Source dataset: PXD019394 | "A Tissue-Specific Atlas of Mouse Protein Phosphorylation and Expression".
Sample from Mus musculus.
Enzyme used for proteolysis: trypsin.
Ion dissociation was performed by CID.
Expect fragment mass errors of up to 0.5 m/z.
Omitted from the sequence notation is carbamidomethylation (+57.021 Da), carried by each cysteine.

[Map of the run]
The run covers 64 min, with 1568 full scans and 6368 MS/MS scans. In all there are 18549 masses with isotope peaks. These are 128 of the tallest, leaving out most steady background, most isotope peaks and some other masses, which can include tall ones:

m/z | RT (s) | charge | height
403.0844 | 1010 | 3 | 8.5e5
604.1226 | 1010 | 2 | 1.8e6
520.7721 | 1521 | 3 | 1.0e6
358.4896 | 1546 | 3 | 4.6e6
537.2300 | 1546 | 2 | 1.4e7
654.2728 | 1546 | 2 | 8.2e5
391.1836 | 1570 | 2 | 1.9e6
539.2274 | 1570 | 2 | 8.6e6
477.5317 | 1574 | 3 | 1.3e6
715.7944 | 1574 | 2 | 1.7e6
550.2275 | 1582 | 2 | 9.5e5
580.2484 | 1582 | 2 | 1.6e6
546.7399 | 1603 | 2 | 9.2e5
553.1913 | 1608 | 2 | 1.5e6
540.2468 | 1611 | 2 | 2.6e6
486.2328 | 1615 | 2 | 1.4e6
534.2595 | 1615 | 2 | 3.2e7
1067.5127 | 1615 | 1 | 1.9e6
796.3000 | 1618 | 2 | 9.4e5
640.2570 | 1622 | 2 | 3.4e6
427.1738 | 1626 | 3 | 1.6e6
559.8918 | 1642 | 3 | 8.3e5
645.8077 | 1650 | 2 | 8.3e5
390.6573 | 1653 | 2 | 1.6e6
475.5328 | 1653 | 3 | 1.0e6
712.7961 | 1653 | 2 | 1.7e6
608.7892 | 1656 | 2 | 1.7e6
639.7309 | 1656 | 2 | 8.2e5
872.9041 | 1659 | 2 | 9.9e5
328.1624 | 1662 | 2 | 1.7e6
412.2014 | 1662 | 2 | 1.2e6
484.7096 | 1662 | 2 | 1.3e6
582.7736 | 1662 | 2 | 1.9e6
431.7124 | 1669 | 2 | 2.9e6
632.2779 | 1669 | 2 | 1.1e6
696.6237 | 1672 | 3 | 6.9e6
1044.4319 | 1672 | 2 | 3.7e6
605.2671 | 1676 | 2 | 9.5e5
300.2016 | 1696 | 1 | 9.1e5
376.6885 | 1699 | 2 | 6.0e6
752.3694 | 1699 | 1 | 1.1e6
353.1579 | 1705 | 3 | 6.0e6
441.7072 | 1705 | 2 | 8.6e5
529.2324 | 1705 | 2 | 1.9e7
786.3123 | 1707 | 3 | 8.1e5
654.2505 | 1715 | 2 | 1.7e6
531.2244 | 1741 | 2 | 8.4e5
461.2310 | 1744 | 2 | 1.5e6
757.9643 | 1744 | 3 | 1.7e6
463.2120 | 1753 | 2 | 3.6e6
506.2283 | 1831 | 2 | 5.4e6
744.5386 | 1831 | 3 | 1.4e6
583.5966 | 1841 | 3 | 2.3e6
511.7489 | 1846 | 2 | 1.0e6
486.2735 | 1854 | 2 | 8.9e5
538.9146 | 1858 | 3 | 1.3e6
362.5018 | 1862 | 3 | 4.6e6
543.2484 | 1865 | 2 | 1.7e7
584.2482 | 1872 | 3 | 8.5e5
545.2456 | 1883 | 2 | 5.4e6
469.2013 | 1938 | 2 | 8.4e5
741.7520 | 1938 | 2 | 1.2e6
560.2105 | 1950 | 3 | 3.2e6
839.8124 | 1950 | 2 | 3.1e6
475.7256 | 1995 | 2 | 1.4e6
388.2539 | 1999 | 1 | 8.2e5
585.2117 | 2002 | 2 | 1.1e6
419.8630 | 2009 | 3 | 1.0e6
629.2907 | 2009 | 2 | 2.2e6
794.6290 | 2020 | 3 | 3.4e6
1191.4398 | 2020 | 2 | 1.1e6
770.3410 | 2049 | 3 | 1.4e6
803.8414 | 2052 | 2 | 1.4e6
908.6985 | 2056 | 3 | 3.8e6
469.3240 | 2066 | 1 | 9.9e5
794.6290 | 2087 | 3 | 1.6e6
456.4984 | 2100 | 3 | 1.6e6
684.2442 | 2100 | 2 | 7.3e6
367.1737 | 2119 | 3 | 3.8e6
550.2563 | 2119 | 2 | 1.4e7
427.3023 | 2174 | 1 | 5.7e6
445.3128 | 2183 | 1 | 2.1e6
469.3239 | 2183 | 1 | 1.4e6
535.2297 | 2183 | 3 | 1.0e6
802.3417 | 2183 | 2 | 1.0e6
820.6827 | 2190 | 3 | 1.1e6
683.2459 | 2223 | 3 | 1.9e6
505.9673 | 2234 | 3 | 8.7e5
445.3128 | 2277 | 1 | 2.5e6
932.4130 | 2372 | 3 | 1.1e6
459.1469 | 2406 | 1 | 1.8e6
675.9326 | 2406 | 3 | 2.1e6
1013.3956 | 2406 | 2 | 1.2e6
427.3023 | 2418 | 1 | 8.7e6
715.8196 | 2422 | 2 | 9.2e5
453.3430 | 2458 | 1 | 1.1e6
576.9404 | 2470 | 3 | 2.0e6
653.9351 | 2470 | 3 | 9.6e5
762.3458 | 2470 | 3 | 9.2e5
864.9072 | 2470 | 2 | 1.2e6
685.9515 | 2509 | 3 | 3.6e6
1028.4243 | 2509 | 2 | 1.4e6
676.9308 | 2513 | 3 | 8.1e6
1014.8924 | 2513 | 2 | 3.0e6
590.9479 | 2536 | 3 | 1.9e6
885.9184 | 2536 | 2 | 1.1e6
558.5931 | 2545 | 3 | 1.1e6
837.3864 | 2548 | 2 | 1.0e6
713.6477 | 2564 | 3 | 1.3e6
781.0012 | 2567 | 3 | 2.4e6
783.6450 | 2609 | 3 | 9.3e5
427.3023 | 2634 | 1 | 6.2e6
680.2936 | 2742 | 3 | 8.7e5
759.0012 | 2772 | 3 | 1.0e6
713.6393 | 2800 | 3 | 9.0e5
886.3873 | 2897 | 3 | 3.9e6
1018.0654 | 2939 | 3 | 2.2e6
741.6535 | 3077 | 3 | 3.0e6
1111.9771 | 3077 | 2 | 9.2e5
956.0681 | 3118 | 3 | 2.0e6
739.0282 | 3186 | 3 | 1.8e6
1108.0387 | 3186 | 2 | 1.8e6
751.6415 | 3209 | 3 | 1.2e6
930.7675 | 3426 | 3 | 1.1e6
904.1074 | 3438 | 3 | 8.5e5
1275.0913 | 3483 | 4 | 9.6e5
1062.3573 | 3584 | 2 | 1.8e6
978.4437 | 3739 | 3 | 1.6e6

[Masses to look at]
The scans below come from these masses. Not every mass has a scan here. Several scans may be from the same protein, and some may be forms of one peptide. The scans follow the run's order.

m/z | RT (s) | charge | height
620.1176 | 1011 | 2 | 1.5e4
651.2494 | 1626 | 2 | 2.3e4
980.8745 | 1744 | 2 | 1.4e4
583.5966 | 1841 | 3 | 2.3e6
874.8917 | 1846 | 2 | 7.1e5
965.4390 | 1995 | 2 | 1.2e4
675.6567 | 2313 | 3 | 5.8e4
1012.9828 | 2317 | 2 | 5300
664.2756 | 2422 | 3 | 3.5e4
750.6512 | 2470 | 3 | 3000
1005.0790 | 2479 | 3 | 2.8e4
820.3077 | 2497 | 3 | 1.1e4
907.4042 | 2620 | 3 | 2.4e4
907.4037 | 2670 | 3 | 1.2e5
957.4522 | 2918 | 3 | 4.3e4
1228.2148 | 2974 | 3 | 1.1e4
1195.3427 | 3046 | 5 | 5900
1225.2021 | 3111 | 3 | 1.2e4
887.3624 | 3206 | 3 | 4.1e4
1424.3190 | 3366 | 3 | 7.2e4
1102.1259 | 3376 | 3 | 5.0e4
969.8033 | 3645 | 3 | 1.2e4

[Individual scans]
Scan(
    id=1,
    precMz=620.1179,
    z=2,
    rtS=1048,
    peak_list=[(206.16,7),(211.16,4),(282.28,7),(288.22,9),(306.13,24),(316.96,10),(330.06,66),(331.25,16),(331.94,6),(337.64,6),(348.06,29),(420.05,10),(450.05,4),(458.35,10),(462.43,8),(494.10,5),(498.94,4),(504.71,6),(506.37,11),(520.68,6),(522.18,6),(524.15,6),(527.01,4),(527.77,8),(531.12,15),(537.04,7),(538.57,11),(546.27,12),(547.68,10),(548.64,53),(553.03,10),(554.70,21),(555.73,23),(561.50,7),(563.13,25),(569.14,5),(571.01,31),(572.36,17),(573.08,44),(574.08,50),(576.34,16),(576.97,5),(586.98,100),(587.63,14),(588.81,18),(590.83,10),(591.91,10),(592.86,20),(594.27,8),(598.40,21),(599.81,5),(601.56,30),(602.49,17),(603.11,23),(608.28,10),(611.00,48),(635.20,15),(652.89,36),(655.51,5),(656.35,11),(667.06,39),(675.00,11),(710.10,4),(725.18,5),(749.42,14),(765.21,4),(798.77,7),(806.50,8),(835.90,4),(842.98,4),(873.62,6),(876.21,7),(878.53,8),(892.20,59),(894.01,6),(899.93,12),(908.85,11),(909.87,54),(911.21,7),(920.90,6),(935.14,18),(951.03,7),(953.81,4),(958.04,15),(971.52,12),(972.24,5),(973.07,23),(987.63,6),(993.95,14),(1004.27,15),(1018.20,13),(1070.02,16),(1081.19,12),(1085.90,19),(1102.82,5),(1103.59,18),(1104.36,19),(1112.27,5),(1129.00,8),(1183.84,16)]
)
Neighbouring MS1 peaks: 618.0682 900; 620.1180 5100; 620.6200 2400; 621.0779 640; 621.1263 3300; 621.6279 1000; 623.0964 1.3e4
Marked peaks: none made
Best hit: no reliable match

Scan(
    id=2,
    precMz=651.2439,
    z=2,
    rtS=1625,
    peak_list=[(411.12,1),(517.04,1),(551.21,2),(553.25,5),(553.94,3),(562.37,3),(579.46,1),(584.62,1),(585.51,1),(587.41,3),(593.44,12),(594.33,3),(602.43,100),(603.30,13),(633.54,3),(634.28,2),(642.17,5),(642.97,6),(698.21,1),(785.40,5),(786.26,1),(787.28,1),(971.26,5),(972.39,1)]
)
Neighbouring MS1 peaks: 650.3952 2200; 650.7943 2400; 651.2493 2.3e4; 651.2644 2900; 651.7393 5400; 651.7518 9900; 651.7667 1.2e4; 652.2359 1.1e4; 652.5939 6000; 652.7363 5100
Marked peaks:
m/z 698.21: b5+
m/z 971.26: b8+ +SEG
m/z 587.41: y5-NH3+
m/z 602.43: prec-H3PO4++
m/z 642.17: prec-H2O++
m/z 972.39: b8+ 13C
Best hit: MAFS[Phospho]T[Phospho]SEGRR
Assignment confidence: less likely
Lower-ranked matches: MAFS[Phospho]TS[Phospho]EGRR (less likely)
Protein: Small ribosomal subunit protein uS9m (Mrps9, Q9D7N3), if the peptide is right

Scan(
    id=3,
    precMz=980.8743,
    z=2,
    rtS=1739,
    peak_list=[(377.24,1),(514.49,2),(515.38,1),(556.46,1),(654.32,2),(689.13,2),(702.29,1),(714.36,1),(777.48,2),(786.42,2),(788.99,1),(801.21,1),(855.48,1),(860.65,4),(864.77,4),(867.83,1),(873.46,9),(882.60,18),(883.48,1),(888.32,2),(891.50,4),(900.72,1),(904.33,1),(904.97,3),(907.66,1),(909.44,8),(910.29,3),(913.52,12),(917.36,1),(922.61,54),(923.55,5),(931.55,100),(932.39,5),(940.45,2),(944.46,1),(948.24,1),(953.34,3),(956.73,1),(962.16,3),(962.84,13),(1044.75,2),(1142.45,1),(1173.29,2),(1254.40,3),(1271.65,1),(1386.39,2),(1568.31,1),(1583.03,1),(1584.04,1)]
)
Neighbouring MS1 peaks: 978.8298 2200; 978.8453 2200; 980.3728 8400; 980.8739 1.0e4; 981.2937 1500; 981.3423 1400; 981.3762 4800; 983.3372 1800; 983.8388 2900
Marked peaks:
m/z 888.32: y8+
m/z 689.13: b6+
m/z 1254.40: y11-NH3+
m/z 931.55: prec-H3PO4++
Best hit: AGY[Phospho]TTDESS[Phospho]SSSLHTTR at M+1
Assignment confidence: less likely
Lower-ranked matches: AGY[Phospho]TTDESSS[Phospho]SSLHTTR at M+1 (less likely); AGY[Phospho]TTDES[Phospho]SSSSLHTTR at M+1 (less likely); AGY[Phospho]TTDESSSS[Phospho]SLHTTR at M+1 (less likely)
Protein: RNA-binding protein FXR2 (Fxr2, Q9WVR4), if the peptide is right

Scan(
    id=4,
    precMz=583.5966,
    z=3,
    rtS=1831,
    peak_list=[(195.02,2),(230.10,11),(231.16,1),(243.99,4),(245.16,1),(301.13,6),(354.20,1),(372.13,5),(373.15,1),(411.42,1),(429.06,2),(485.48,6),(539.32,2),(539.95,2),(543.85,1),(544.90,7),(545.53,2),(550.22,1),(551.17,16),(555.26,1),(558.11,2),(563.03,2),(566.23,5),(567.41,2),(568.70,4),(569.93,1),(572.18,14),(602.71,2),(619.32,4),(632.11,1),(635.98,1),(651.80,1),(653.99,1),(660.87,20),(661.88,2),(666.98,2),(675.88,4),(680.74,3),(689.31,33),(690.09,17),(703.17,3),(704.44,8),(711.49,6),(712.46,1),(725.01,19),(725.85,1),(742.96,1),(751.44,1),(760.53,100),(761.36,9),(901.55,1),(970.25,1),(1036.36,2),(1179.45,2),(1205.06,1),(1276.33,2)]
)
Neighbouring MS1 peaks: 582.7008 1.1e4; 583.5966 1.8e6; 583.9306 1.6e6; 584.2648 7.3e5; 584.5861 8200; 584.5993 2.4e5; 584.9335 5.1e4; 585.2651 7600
Marked peaks:
m/z 619.32: y5+
m/z 485.48: y8++ +PPR
m/z 568.70: y9++ +S[Phospho]
m/z 660.87: y11++ +PS
m/z 689.31: y12++ +G
m/z 725.01: y13++ +A
m/z 760.53: y14++ +A
m/z 230.10: b2+ +TQ
m/z 301.13: b3+ +A
m/z 372.13: b4+ +A
m/z 566.23: b11++
m/z 675.88: y13-H3PO4++
m/z 711.49: y14-H3PO4++
m/z 704.44: b14-H3PO4++
m/z 551.17: prec-H3PO4+++
m/z 373.15: b4+ 13C
Best hit: TQAAGPSS[Phospho]PPRPPT[Phospho]PK
Assignment confidence: highly likely
Lower-ranked matches: TQAAGPS[Phospho]SPPRPPT[Phospho]PK (less likely)
Protein: DNA repair protein XRCC1 (Xrcc1, Q60596)

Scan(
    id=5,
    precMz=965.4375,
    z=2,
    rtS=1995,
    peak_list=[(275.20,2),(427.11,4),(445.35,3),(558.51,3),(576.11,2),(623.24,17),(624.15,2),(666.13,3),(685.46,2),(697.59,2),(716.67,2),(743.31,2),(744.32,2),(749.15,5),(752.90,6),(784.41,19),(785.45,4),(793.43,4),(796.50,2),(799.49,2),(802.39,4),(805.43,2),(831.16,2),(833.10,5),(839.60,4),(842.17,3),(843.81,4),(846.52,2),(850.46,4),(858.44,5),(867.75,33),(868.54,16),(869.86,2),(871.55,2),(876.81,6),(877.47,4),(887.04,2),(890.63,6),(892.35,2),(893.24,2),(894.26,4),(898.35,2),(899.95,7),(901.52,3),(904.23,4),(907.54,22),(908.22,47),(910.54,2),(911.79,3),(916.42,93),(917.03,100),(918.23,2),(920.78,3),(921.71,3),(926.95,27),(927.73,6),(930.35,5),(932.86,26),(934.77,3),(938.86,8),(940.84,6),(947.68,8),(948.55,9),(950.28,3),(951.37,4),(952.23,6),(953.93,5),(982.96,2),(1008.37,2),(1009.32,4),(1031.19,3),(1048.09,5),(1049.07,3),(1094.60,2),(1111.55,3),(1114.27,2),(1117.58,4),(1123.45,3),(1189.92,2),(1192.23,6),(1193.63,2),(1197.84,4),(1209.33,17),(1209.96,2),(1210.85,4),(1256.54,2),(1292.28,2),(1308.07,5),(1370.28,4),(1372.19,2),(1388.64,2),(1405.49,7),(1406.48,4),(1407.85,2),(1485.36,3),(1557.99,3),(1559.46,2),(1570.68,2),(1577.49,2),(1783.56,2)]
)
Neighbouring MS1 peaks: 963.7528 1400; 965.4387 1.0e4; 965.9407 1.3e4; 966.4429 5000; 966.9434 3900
Marked peaks:
m/z 784.41: y7+
m/z 951.37: y8+ +S[Phospho]
m/z 1008.37: y9+ +G
m/z 1209.33: y11+ +SN
m/z 1405.49: y13+ +PV
m/z 1485.36: b13+
m/z 1783.56: b16+ +GIK
m/z 910.54: y9-H3PO4+
m/z 1111.55: y11-H3PO4+
m/z 623.24: b6-H3PO4+
m/z 904.23: b8-H2O+
m/z 1048.09: b10-H3PO4+
m/z 916.42: prec-H3PO4++
m/z 624.15: b6-H3PO4+ 13C
m/z 785.45: y7+ 13C
m/z 1049.07: b10-H3PO4+ 13C
m/z 1406.48: y13+ 13C
Best hit: TQQS[Phospho]PVSNGS[Phospho]PELGIKK
Assignment confidence: more likely than not
Lower-ranked matches: T[Phospho]QQSPVSNGS[Phospho]PELGIKK (less likely)
Protein: ETS-related transcription factor Elf-2 (Elf2, Q9JHC9)

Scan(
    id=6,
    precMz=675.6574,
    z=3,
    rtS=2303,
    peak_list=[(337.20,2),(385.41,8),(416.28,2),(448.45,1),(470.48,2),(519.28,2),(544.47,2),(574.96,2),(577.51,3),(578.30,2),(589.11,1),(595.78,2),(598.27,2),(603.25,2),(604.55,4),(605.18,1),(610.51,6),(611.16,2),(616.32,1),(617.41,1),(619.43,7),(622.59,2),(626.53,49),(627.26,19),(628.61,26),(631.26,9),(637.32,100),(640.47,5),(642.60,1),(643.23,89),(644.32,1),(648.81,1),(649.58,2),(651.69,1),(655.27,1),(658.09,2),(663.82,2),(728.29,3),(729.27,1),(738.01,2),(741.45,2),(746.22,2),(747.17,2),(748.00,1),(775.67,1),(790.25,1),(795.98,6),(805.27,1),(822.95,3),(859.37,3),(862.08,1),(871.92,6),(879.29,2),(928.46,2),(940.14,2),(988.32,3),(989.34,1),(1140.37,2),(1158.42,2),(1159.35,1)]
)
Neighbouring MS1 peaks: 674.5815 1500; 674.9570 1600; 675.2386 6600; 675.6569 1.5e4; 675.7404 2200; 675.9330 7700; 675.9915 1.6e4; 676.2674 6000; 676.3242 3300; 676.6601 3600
Marked peaks:
m/z 385.41: y6++
m/z 519.28: y8++ +TS[Phospho]
m/z 640.47: y10++ +LE
m/z 795.98: y13++ +PTI
m/z 859.37: b7+
m/z 988.32: b8+ +E
m/z 627.26: b15+++
m/z 574.96: y9-H2O++
m/z 631.26: y10-H2O++
m/z 337.20: b3-H3PO4+
m/z 728.29: b6-H2O+
m/z 1158.42: b10-H3PO4+
m/z 628.61: b11-H3PO4++ or b10++
m/z 643.23: prec-H3PO4+++
m/z 729.27: b6-H2O+ 13C
m/z 989.34: b8+ 13C
m/z 1159.35: b10-H3PO4+ 13C
Best hit: [Gln->pyro-Glu]-QRS[Phospho]PTILETS[Phospho]PQQIRK
Assignment confidence: highly likely
Lower-ranked matches: [Gln->pyro-Glu]-QRS[Phospho]PTILET[Phospho]SPQQIRK (less likely)
Protein: Androglobin (Adgb, G3UZ78)

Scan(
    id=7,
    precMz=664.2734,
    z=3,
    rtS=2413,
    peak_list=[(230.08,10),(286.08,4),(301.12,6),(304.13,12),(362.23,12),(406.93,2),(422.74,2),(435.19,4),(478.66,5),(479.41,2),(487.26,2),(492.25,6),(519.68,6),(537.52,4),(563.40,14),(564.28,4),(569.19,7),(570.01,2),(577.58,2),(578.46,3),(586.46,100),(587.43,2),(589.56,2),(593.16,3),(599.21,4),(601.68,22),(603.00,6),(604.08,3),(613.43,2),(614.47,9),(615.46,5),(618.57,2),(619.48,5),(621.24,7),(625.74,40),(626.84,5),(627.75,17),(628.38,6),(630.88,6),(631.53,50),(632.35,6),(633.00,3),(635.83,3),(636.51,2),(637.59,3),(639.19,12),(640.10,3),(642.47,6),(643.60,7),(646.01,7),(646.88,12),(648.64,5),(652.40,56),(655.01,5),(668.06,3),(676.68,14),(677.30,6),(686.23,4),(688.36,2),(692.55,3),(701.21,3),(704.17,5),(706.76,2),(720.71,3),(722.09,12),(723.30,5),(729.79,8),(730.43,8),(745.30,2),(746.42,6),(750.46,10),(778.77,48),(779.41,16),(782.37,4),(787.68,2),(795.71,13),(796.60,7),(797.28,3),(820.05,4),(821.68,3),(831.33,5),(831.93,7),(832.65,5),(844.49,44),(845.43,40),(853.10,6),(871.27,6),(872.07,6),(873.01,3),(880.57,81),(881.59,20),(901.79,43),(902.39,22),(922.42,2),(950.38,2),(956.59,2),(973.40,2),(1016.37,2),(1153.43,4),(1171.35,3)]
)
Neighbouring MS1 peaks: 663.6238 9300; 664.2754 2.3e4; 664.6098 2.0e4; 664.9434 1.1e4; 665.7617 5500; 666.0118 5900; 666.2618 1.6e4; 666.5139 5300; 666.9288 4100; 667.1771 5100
Marked peaks:
m/z 362.23: y6++
m/z 586.46: y10++
m/z 676.68: y11++ +T[Phospho]
m/z 750.46: y12++ +F
m/z 778.77: y13++ +G
m/z 844.49: y14++ +M
m/z 563.40: y14+++
m/z 901.79: y15++ +D
m/z 601.68: y15+++
m/z 304.13: b3+ +STD
m/z 435.19: b4+ +M
m/z 492.25: b5+ +G
m/z 639.19: b6+ +F
m/z 627.75: y11-H3PO4++
m/z 729.79: y13-H3PO4++
m/z 795.71: y14-H3PO4++
m/z 621.24: b6-H2O+
m/z 625.74: b11-H2O++
m/z 631.53: prec-H3PO4+++
m/z 640.10: b6+ 13C
Best hit: STDMGFT[Phospho]PPSS[Phospho]PPTRPR
Assignment confidence: more likely than not
Lower-ranked matches: STDMGFT[Phospho]PPS[Phospho]SPPTRPR (less likely)
Protein: Kinesin-like protein KIF21B (Kif21b, Q9QXL1)

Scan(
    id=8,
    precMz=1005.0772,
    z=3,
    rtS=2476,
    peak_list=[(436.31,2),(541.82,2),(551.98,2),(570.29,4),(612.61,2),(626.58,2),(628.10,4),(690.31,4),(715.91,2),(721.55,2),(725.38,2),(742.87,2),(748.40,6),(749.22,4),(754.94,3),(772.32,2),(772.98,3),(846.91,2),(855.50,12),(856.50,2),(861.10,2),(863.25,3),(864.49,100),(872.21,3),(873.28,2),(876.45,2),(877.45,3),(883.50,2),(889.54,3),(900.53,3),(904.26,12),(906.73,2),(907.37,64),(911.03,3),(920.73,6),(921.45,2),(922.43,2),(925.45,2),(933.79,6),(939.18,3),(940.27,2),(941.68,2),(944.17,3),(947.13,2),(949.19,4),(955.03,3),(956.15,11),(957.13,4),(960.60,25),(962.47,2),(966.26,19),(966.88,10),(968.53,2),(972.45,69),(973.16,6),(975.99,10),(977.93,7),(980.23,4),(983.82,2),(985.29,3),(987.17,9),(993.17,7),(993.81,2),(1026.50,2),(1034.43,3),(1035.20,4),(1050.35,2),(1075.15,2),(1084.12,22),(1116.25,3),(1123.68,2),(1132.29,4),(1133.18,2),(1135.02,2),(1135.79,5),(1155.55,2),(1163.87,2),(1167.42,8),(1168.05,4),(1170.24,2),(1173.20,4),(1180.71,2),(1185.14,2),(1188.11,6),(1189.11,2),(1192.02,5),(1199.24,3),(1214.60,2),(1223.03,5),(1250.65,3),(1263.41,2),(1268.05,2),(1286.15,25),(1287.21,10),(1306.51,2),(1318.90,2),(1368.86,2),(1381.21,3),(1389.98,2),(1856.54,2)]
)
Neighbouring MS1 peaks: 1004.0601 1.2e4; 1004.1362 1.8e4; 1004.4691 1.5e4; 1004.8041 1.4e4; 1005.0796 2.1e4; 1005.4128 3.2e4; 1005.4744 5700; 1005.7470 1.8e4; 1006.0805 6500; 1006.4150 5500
Marked peaks:
m/z 864.49: y16++
m/z 977.93: y19++ +GGL
m/z 1084.12: y21++ +PD
m/z 1167.42: y22++ +S[Phospho]
m/z 944.17: b8+
m/z 1116.25: b10+ +DG
m/z 1173.20: b11+ +G
m/z 1286.15: b12+ +L
m/z 966.26: b19++
m/z 1306.51: b25++
m/z 855.50: y16-H2O++
m/z 972.45: prec-H3PO4+++
m/z 1287.21: b12+ 13C
Best hit: [Gln->pyro-Glu]-QS[Phospho]SGEQS[Phospho]PDGGLPSDSSDGQGERPLNLR
Assignment confidence: about even
Lower-ranked matches: [Gln->pyro-Glu]-QSS[Phospho]GEQS[Phospho]PDGGLPSDSSDGQGERPLNLR (about even)
Protein: NGFI-A-binding protein 1 (Nab1, Q61122)

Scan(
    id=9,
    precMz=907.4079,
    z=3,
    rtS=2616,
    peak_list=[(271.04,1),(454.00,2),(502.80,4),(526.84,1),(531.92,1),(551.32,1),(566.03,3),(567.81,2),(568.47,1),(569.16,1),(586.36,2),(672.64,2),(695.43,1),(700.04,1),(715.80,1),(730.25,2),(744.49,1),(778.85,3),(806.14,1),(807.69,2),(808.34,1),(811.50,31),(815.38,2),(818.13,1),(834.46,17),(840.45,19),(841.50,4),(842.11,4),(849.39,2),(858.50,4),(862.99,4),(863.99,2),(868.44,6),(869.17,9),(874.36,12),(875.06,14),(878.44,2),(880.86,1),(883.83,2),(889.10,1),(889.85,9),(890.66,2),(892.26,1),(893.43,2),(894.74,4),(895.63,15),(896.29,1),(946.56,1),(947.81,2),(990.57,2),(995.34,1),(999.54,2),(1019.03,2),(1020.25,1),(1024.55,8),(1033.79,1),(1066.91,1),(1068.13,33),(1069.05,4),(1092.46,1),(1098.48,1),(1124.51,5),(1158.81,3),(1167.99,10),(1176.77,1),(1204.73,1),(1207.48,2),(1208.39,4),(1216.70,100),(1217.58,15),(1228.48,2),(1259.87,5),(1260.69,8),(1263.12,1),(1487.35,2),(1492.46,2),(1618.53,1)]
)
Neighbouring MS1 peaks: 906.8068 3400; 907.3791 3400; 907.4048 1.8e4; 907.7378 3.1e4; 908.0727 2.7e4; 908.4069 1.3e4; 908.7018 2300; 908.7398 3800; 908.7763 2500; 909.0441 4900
Marked peaks:
m/z 502.80: y9++
m/z 868.44: y16++
m/z 1024.55: y19++ +PNT
m/z 1068.13: y20++ +S
m/z 1167.99: y22++ +SI
m/z 1216.70: y23++ +P
m/z 811.50: y23+++
m/z 1259.87: y24++ +S
m/z 840.45: y24+++
m/z 454.00: y9-H3PO4++
m/z 566.03: y11-H3PO4++
m/z 1019.03: y20-H3PO4++
m/z 834.46: y24-H2O+++
m/z 858.50: b18-H3PO4++
m/z 875.06: prec-H3PO4+++
Best hit: NSSPSISPNTSFASDGS[Phospho]PS[Phospho]PLGGIKR
Assignment confidence: more likely than not
Lower-ranked matches: NSSPSISPNTSFAS[Phospho]DGSPS[Phospho]PLGGIKR (less likely)
Protein: 5'-3' exoribonuclease 2 (Xrn2, Q9DBR1)

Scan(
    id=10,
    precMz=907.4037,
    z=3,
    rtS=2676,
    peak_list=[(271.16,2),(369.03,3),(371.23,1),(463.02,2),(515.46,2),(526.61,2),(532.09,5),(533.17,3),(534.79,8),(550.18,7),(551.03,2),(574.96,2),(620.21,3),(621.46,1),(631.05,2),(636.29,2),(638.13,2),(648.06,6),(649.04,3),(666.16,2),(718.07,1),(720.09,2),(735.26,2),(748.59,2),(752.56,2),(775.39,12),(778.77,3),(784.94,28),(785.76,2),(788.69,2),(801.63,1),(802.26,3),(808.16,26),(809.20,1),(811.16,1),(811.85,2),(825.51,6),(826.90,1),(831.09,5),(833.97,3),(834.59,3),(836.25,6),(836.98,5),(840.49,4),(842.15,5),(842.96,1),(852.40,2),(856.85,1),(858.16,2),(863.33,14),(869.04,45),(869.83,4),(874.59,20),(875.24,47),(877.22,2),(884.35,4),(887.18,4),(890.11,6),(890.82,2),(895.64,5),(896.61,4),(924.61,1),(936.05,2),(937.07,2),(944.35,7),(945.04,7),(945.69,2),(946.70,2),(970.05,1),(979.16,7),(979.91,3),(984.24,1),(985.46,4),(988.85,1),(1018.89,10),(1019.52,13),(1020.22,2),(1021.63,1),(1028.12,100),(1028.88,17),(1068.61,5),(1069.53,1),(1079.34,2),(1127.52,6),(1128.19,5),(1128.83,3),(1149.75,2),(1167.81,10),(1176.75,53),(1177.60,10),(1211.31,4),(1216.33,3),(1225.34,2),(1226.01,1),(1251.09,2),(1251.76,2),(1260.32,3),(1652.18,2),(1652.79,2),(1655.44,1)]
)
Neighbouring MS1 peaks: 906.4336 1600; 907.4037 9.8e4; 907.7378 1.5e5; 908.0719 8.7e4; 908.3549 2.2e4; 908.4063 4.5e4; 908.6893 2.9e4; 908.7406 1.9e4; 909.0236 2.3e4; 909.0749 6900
Marked peaks:
m/z 463.02: y9++
m/z 1068.61: y11+ +GS
m/z 534.79: y11++
m/z 1028.12: y20++
m/z 1176.75: y23++ +PSI
m/z 1260.32: y24++ +S[Phospho]
m/z 369.03: b3+ +NSS[Phospho]
m/z 666.16: b6+ +PSI
m/z 887.18: y18-H3PO4++
m/z 979.16: y20-H3PO4++
m/z 1018.89: y20-H2O++
m/z 1127.52: y23-H3PO4++
m/z 1167.81: y23-H2O++
m/z 1211.31: y24-H3PO4++
m/z 1251.09: y24-H2O++
m/z 808.16: y24-H3PO4+++
m/z 784.94: y15++ or y23+++
m/z 875.24: prec-H3PO4+++
m/z 1069.53: y11+ 13C
Best hit: NSS[Phospho]PSISPNTSFAS[Phospho]DGSPSPLGGIKR
Assignment confidence: less likely
Lower-ranked matches: NSS[Phospho]PSIS[Phospho]PNTSFASDGSPSPLGGIKR (less likely); NSS[Phospho]PSISPNTS[Phospho]FASDGSPSPLGGIKR (less likely); NSS[Phospho]PSISPNTSFASDGS[Phospho]PSPLGGIKR (less likely)
Protein: 5'-3' exoribonuclease 2 (Xrn2, Q9DBR1), if the peptide is right

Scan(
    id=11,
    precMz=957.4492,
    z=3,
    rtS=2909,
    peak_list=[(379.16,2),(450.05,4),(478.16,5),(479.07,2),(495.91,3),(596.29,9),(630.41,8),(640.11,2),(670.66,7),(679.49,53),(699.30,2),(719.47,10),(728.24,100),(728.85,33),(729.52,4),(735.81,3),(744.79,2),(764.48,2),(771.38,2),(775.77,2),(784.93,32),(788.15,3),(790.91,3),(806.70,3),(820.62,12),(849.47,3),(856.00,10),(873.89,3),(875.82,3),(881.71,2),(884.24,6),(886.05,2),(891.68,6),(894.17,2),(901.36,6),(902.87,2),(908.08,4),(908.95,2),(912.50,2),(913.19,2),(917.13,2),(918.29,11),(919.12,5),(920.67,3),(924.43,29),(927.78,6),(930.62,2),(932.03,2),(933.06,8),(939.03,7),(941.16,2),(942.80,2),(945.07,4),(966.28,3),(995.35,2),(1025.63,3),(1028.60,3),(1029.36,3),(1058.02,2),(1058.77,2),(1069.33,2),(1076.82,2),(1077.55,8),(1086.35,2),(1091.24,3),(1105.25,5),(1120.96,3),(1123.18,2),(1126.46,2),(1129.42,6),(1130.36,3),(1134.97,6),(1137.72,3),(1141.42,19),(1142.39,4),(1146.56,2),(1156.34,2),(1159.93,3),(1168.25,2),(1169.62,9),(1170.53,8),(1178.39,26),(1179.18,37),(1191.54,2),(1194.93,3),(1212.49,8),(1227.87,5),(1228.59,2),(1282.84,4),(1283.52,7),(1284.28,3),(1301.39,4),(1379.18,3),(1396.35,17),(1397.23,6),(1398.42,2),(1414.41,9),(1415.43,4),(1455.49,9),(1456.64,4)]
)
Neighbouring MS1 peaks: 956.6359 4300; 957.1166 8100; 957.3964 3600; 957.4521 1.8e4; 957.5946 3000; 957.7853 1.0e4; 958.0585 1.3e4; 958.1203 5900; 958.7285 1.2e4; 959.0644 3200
Marked peaks:
m/z 630.41: y5+
m/z 995.35: y8+ +TS[Phospho]P
m/z 596.29: y10++ +PV
m/z 1455.49: y12+ +PS[Phospho]
m/z 728.24: y12++
m/z 784.93: y13++ +I
m/z 820.62: y14++ +A
m/z 856.00: y15++ +A
m/z 1077.55: y19++
m/z 1134.97: y20++ +D
m/z 1178.39: y21++ +S
m/z 1301.39: b13+
m/z 1414.41: b14+ +I
m/z 735.81: y13-H3PO4++
m/z 771.38: y14-H3PO4++
m/z 1129.42: y21-H3PO4++
m/z 1141.42: b11-H2O+
m/z 1212.49: b12-H2O+
m/z 790.91: b16-H3PO4++
m/z 679.49: y12-H3PO4++ or y11++
m/z 1169.62: y21-H2O++ or b22++
m/z 924.43: prec-H3PO4+++
m/z 1415.43: b14+ 13C
m/z 1456.64: y12+ 13C
Best hit: EPTSVSDSENIAAIPS[Phospho]PVTS[Phospho]PVLSRR at M+1
Assignment confidence: more likely than not
Lower-ranked matches: EPTSVSDSENIAAIPS[Phospho]PVTSPVLS[Phospho]RR at M+1 (less likely)
Protein: Phospholipase DDHD1 (Ddhd1, Q80YA3)

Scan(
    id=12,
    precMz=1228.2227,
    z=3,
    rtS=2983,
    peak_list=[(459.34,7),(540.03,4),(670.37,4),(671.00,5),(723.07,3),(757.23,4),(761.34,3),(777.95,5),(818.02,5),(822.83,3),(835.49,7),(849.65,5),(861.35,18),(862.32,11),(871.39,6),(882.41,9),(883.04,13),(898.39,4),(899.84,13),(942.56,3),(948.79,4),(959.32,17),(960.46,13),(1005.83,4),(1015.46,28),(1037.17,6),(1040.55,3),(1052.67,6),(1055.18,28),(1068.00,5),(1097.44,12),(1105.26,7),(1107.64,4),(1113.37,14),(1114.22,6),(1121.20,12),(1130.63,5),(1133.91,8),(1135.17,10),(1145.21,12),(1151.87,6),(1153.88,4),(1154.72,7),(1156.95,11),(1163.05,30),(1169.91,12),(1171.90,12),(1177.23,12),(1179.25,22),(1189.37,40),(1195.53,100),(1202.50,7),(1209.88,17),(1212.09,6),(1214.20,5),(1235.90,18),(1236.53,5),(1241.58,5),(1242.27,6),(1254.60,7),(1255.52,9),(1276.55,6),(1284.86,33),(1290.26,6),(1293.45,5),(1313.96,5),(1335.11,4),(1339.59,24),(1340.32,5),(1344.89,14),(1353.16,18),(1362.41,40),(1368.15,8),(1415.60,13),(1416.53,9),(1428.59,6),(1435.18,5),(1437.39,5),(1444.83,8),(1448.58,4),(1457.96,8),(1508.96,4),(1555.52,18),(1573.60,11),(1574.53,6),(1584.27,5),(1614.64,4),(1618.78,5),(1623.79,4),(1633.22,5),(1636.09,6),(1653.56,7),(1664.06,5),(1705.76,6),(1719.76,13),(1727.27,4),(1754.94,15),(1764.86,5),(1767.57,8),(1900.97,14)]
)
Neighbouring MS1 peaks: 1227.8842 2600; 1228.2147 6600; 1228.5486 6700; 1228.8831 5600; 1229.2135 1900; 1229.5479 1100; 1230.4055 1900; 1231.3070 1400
Marked peaks:
m/z 1113.37: y9+
m/z 1339.59: y11+ +PE
m/z 670.37: y11++
m/z 1555.52: y13+ +SE
m/z 948.79: y16++ +DEP
m/z 1133.91: y20++
m/z 1362.41: y24++
m/z 1719.76: y30++
m/z 959.32: b8+
m/z 1415.60: b12+
m/z 1573.60: b14+ +GT
m/z 1900.97: b17+ +PDD
m/z 1107.64: b20++ +EPS
m/z 1508.96: b27++
m/z 1241.58: y11-H3PO4+
m/z 777.95: y14-H3PO4++
m/z 899.84: y16-H3PO4++
m/z 1005.83: y18-H3PO4++
m/z 1189.37: y21-H2O++
m/z 1353.16: y24-H2O++
m/z 861.35: b8-H3PO4+
m/z 1163.05: b21-H2O++
m/z 1235.90: b23-H3PO4++
m/z 1368.15: b25-H3PO4++
m/z 1623.79: b30-H3PO4++
m/z 1015.46: y9-H3PO4+ or b18++
m/z 1055.18: y18++ or b19-H2O++
m/z 1171.90: b21++ or b22-H3PO4++
m/z 1284.86: b23++ or b24-H3PO4++
m/z 1195.53: prec-H3PO4+++
m/z 862.32: b8-H3PO4+ 13C
m/z 960.46: b8+ 13C
m/z 1114.22: y9+ 13C
m/z 1574.53: b14+ 13C
Best hit: SRIPS[Phospho]PLQPETEGTPDDEPSEPEPS[Phospho]PSTLIYR at M+1
Assignment confidence: more likely than not
Lower-ranked matches: S[Phospho]RIPSPLQPETEGTPDDEPSEPEPS[Phospho]PSTLIYR at M+1 (less likely)
Protein: Protein lin-37 homolog (Lin37, Q9D8N6), if the peptide is right

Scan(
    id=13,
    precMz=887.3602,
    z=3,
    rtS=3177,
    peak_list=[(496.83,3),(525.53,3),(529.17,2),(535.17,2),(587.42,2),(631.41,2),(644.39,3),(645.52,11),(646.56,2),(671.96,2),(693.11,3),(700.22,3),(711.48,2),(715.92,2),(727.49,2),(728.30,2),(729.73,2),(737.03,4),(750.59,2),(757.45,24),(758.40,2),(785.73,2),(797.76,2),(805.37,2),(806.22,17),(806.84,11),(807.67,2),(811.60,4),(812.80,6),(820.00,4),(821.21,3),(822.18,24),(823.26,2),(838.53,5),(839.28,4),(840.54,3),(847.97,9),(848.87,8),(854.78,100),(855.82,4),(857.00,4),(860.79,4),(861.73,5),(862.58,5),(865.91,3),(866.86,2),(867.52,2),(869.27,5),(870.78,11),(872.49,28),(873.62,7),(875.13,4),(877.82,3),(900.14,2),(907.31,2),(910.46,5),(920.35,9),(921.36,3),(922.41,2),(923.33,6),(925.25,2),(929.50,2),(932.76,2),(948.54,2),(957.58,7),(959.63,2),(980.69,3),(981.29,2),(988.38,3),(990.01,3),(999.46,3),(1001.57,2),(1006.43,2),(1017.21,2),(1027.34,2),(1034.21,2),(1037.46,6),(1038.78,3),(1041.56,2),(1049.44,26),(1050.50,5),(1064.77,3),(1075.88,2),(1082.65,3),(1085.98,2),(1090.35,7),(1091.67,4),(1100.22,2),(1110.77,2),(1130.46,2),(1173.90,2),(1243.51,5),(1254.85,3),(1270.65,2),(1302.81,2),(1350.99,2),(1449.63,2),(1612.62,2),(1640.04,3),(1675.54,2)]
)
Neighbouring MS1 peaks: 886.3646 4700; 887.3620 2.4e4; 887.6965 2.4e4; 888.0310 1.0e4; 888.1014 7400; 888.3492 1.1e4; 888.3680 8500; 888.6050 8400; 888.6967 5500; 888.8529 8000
Marked peaks:
m/z 923.33: y7+
m/z 1090.35: y8+ +S[Phospho]
m/z 806.22: y13++
m/z 870.78: y14++ +E
m/z 1037.46: y17++ +LGY
m/z 700.22: b6+
m/z 920.35: b8+ +GY
m/z 1049.44: b9+ +E
m/z 785.73: b14++
m/z 644.39: y11-H3PO4++
m/z 822.18: y14-H3PO4++
m/z 988.38: y17-H3PO4++
m/z 757.45: y13-H3PO4++ or b7+
m/z 854.78: prec-H3PO4+++
m/z 921.36: b8+ 13C
m/z 1050.50: b9+ 13C
Best hit: RSDLDLGYEPEGS[Phospho]AS[Phospho]PT[Phospho]PPYLR
Assignment confidence: highly likely
Protein: Axin-1 (Axin1, O35625)

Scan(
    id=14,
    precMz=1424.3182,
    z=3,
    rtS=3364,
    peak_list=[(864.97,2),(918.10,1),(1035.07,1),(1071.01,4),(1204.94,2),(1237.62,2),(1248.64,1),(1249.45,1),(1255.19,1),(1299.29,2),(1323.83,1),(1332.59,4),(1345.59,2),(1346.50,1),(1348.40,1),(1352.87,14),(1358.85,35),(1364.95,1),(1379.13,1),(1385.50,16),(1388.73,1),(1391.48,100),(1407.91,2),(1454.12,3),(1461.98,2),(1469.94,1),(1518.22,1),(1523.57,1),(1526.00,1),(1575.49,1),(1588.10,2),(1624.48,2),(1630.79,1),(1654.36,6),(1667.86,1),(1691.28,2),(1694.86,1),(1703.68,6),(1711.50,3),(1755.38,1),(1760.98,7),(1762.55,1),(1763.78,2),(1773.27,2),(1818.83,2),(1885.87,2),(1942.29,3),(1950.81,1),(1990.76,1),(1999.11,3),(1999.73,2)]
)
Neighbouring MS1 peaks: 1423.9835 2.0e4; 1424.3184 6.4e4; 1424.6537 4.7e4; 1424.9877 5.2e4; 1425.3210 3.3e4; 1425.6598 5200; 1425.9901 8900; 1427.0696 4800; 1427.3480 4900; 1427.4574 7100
Marked peaks:
m/z 1332.59: y24++
m/z 1461.98: y26++ +EE
m/z 1703.68: y31++
m/z 1760.98: y32++ +D
m/z 1237.62: y35-H3PO4+++
m/z 1942.29: b37-H3PO4++
m/z 1999.73: b38-H3PO4++
m/z 1391.48: prec-H3PO4+++
Best hit: AFEDTADDAGELIEERPPFPAATAPLAQPERGS[Phospho]LGS[Phospho]LDR at M+1
Assignment confidence: more likely than not
Lower-ranked matches: AFEDTADDAGELIEERPPFPAAT[Phospho]APLAQPERGSLGS[Phospho]LDR at M+1 (less likely); AFEDTADDAGELIEERPPFPAAT[Phospho]APLAQPERGS[Phospho]LGSLDR at M+1 (less likely)
Protein: Splicing regulator ARVCF (Arvcf, P98203)

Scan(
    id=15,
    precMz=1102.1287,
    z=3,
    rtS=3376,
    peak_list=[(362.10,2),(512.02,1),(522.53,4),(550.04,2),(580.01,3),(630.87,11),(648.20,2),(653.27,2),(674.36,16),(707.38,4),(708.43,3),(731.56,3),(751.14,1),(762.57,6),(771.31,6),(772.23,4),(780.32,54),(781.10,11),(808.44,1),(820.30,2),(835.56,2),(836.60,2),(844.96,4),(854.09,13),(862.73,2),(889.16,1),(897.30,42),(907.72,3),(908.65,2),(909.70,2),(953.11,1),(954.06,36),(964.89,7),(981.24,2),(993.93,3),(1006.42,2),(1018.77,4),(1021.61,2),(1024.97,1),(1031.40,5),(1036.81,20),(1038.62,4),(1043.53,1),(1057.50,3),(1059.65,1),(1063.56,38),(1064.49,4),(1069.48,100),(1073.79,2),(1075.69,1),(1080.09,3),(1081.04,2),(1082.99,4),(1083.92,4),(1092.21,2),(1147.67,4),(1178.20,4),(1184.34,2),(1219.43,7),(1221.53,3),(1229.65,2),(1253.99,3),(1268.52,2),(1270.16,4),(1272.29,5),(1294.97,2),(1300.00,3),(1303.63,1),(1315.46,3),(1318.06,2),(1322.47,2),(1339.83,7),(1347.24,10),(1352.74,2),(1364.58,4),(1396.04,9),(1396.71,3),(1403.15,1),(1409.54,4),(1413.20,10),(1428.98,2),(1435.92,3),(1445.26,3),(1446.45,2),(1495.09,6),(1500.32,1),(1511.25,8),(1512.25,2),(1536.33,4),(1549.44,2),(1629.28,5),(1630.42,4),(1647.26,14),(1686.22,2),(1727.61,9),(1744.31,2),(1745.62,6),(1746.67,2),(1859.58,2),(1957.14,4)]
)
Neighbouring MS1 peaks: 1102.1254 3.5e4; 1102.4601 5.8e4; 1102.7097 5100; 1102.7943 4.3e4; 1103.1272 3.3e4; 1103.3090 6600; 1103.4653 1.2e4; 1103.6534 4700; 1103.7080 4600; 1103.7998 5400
Marked peaks:
m/z 630.87: y12++
m/z 1347.24: y13+ +S
m/z 674.36: y13++
m/z 780.32: y15++ +PD
m/z 854.09: y16++ +F
m/z 897.30: y17++ +S
m/z 954.06: y18++ +I
m/z 1511.25: b13+
m/z 1219.43: y23-H3PO4++
m/z 1396.04: y25-H3PO4++
m/z 1413.20: b13-H3PO4+
m/z 1500.32: b14-H3PO4+
m/z 1647.26: b15-H3PO4+
m/z 1859.58: b17-H3PO4+
m/z 1069.48: prec-H3PO4+++
m/z 1512.25: b13+ 13C
Best hit: GGEATWS[Phospho]GS[Phospho]EFEISFPDSPGAQAQADHLPR
Assignment confidence: more likely than not
Lower-ranked matches: GGEAT[Phospho]WSGS[Phospho]EFEISFPDSPGAQAQADHLPR (less likely); GGEAT[Phospho]WS[Phospho]GSEFEISFPDSPGAQAQADHLPR (less likely)
Protein: Golgi reassembly-stacking protein 1 (Gorasp1, Q91X51)

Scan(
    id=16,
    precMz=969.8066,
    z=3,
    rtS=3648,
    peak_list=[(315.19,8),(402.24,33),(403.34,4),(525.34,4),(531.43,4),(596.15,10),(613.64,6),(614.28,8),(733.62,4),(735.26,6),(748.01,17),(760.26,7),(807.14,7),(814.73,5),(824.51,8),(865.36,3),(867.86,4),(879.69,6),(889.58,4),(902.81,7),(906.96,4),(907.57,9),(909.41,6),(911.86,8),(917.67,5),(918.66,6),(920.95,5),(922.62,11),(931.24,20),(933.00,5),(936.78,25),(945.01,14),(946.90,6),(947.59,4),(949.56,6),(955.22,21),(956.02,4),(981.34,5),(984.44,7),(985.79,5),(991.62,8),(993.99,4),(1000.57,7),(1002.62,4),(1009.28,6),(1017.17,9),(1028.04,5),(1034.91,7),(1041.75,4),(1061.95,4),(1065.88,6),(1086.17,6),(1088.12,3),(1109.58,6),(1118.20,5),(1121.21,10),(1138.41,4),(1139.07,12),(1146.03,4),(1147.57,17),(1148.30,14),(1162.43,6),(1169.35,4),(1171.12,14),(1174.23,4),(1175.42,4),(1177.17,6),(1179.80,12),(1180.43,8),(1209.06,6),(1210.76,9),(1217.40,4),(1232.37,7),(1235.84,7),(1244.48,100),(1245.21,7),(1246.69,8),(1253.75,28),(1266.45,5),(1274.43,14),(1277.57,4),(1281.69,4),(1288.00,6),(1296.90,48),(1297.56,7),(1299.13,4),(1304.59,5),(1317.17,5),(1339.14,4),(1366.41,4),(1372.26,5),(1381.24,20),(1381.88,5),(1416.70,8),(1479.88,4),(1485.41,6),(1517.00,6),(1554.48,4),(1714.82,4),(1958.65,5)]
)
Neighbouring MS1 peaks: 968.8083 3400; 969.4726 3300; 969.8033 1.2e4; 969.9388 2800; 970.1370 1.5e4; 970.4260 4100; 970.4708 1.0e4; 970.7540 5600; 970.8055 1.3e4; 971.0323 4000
Marked peaks:
m/z 315.19: y3+ +PAK
m/z 402.24: y4+ +S
m/z 907.57: y8+
m/z 1277.57: y12+
m/z 1147.57: y21++
m/z 1304.59: y24++ +QDA
m/z 614.28: b6+
m/z 824.51: b8+ +PL
m/z 1416.70: b13+
m/z 1179.80: b22++
m/z 1253.75: b23++ +F
m/z 1296.90: b24++ +S
m/z 1381.24: b26++ +PA
m/z 525.34: b5-H2O+
m/z 596.15: b6-H2O+
m/z 1171.12: b22-H2O++
m/z 1244.48: b23-H2O++
m/z 403.34: y4+ 13C
Best hit: SLVQDAPLSDCTETIEGLAEQTFSPAK
Assignment confidence: highly likely
Protein: Alpha-adducin (Add1, E9Q1K3)

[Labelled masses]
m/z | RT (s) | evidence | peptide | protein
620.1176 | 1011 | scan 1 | no label | -
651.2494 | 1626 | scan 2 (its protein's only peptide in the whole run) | MAFS[Phospho]T[Phospho]SEGRR (only a guess) | Mrps9, if the peptide is right (rests on one peptide)
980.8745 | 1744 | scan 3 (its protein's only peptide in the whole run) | AGY[Phospho]TTDESS[Phospho]SSSLHTTR at M+1 (only a guess) | Fxr2, if the peptide is right (rests on one peptide)
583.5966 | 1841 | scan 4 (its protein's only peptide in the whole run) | TQAAGPSS[Phospho]PPRPPT[Phospho]PK (site uncertain) | Xrcc1 (rests on one peptide)
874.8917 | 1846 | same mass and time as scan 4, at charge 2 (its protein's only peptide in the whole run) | TQAAGPSS[Phospho]PPRPPT[Phospho]PK (site uncertain) | Xrcc1 (rests on one peptide)
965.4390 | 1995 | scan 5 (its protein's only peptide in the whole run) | TQQS[Phospho]PVSNGS[Phospho]PELGIKK (site uncertain) | Elf2 (rests on one peptide)
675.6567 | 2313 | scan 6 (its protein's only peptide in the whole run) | [Gln->pyro-Glu]-QRS[Phospho]PTILETS[Phospho]PQQIRK (site uncertain) | Adgb (rests on one peptide)
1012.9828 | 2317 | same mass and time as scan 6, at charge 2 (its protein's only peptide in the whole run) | [Gln->pyro-Glu]-QRS[Phospho]PTILETS[Phospho]PQQIRK (site uncertain) | Adgb (rests on one peptide)
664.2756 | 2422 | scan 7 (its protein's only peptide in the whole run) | STDMGFT[Phospho]PPSS[Phospho]PPTRPR (site uncertain) | Kif21b (rests on one peptide)
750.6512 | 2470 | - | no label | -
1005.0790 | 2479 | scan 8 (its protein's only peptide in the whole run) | [Gln->pyro-Glu]-QS[Phospho]SGEQS[Phospho]PDGGLPSDSSDGQGERPLNLR (site uncertain) | Nab1 (rests on one peptide)
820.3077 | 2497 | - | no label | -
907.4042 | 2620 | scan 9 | NSSPSISPNTSFASDGS[Phospho]PS[Phospho]PLGGIKR (site uncertain) | Xrn2
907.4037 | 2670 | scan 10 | NSS[Phospho]PSISPNTSFAS[Phospho]DGSPSPLGGIKR (only a guess) | Xrn2, if the peptide is right
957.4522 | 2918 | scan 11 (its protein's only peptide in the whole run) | EPTSVSDSENIAAIPS[Phospho]PVTS[Phospho]PVLSRR at M+1 (site uncertain) | Ddhd1 (rests on one peptide)
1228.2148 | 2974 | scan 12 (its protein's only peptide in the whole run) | SRIPS[Phospho]PLQPETEGTPDDEPSEPEPS[Phospho]PSTLIYR at M+1 (uncertain) | Lin37, if the peptide is right (rests on one peptide)
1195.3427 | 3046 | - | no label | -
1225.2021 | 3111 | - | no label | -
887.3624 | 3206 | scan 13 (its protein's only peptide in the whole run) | RSDLDLGYEPEGS[Phospho]AS[Phospho]PT[Phospho]PPYLR | Axin1 (rests on one peptide)
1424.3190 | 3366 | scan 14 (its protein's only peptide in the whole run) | AFEDTADDAGELIEERPPFPAATAPLAQPERGS[Phospho]LGS[Phospho]LDR at M+1 (site uncertain) | Arvcf (rests on one peptide)
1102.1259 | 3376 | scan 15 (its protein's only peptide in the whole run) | GGEATWS[Phospho]GS[Phospho]EFEISFPDSPGAQAQADHLPR (site uncertain) | Gorasp1 (rests on one peptide)
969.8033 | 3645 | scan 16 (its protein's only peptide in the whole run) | SLVQDAPLSDCTETIEGLAEQTFSPAK | Add1 (rests on one peptide)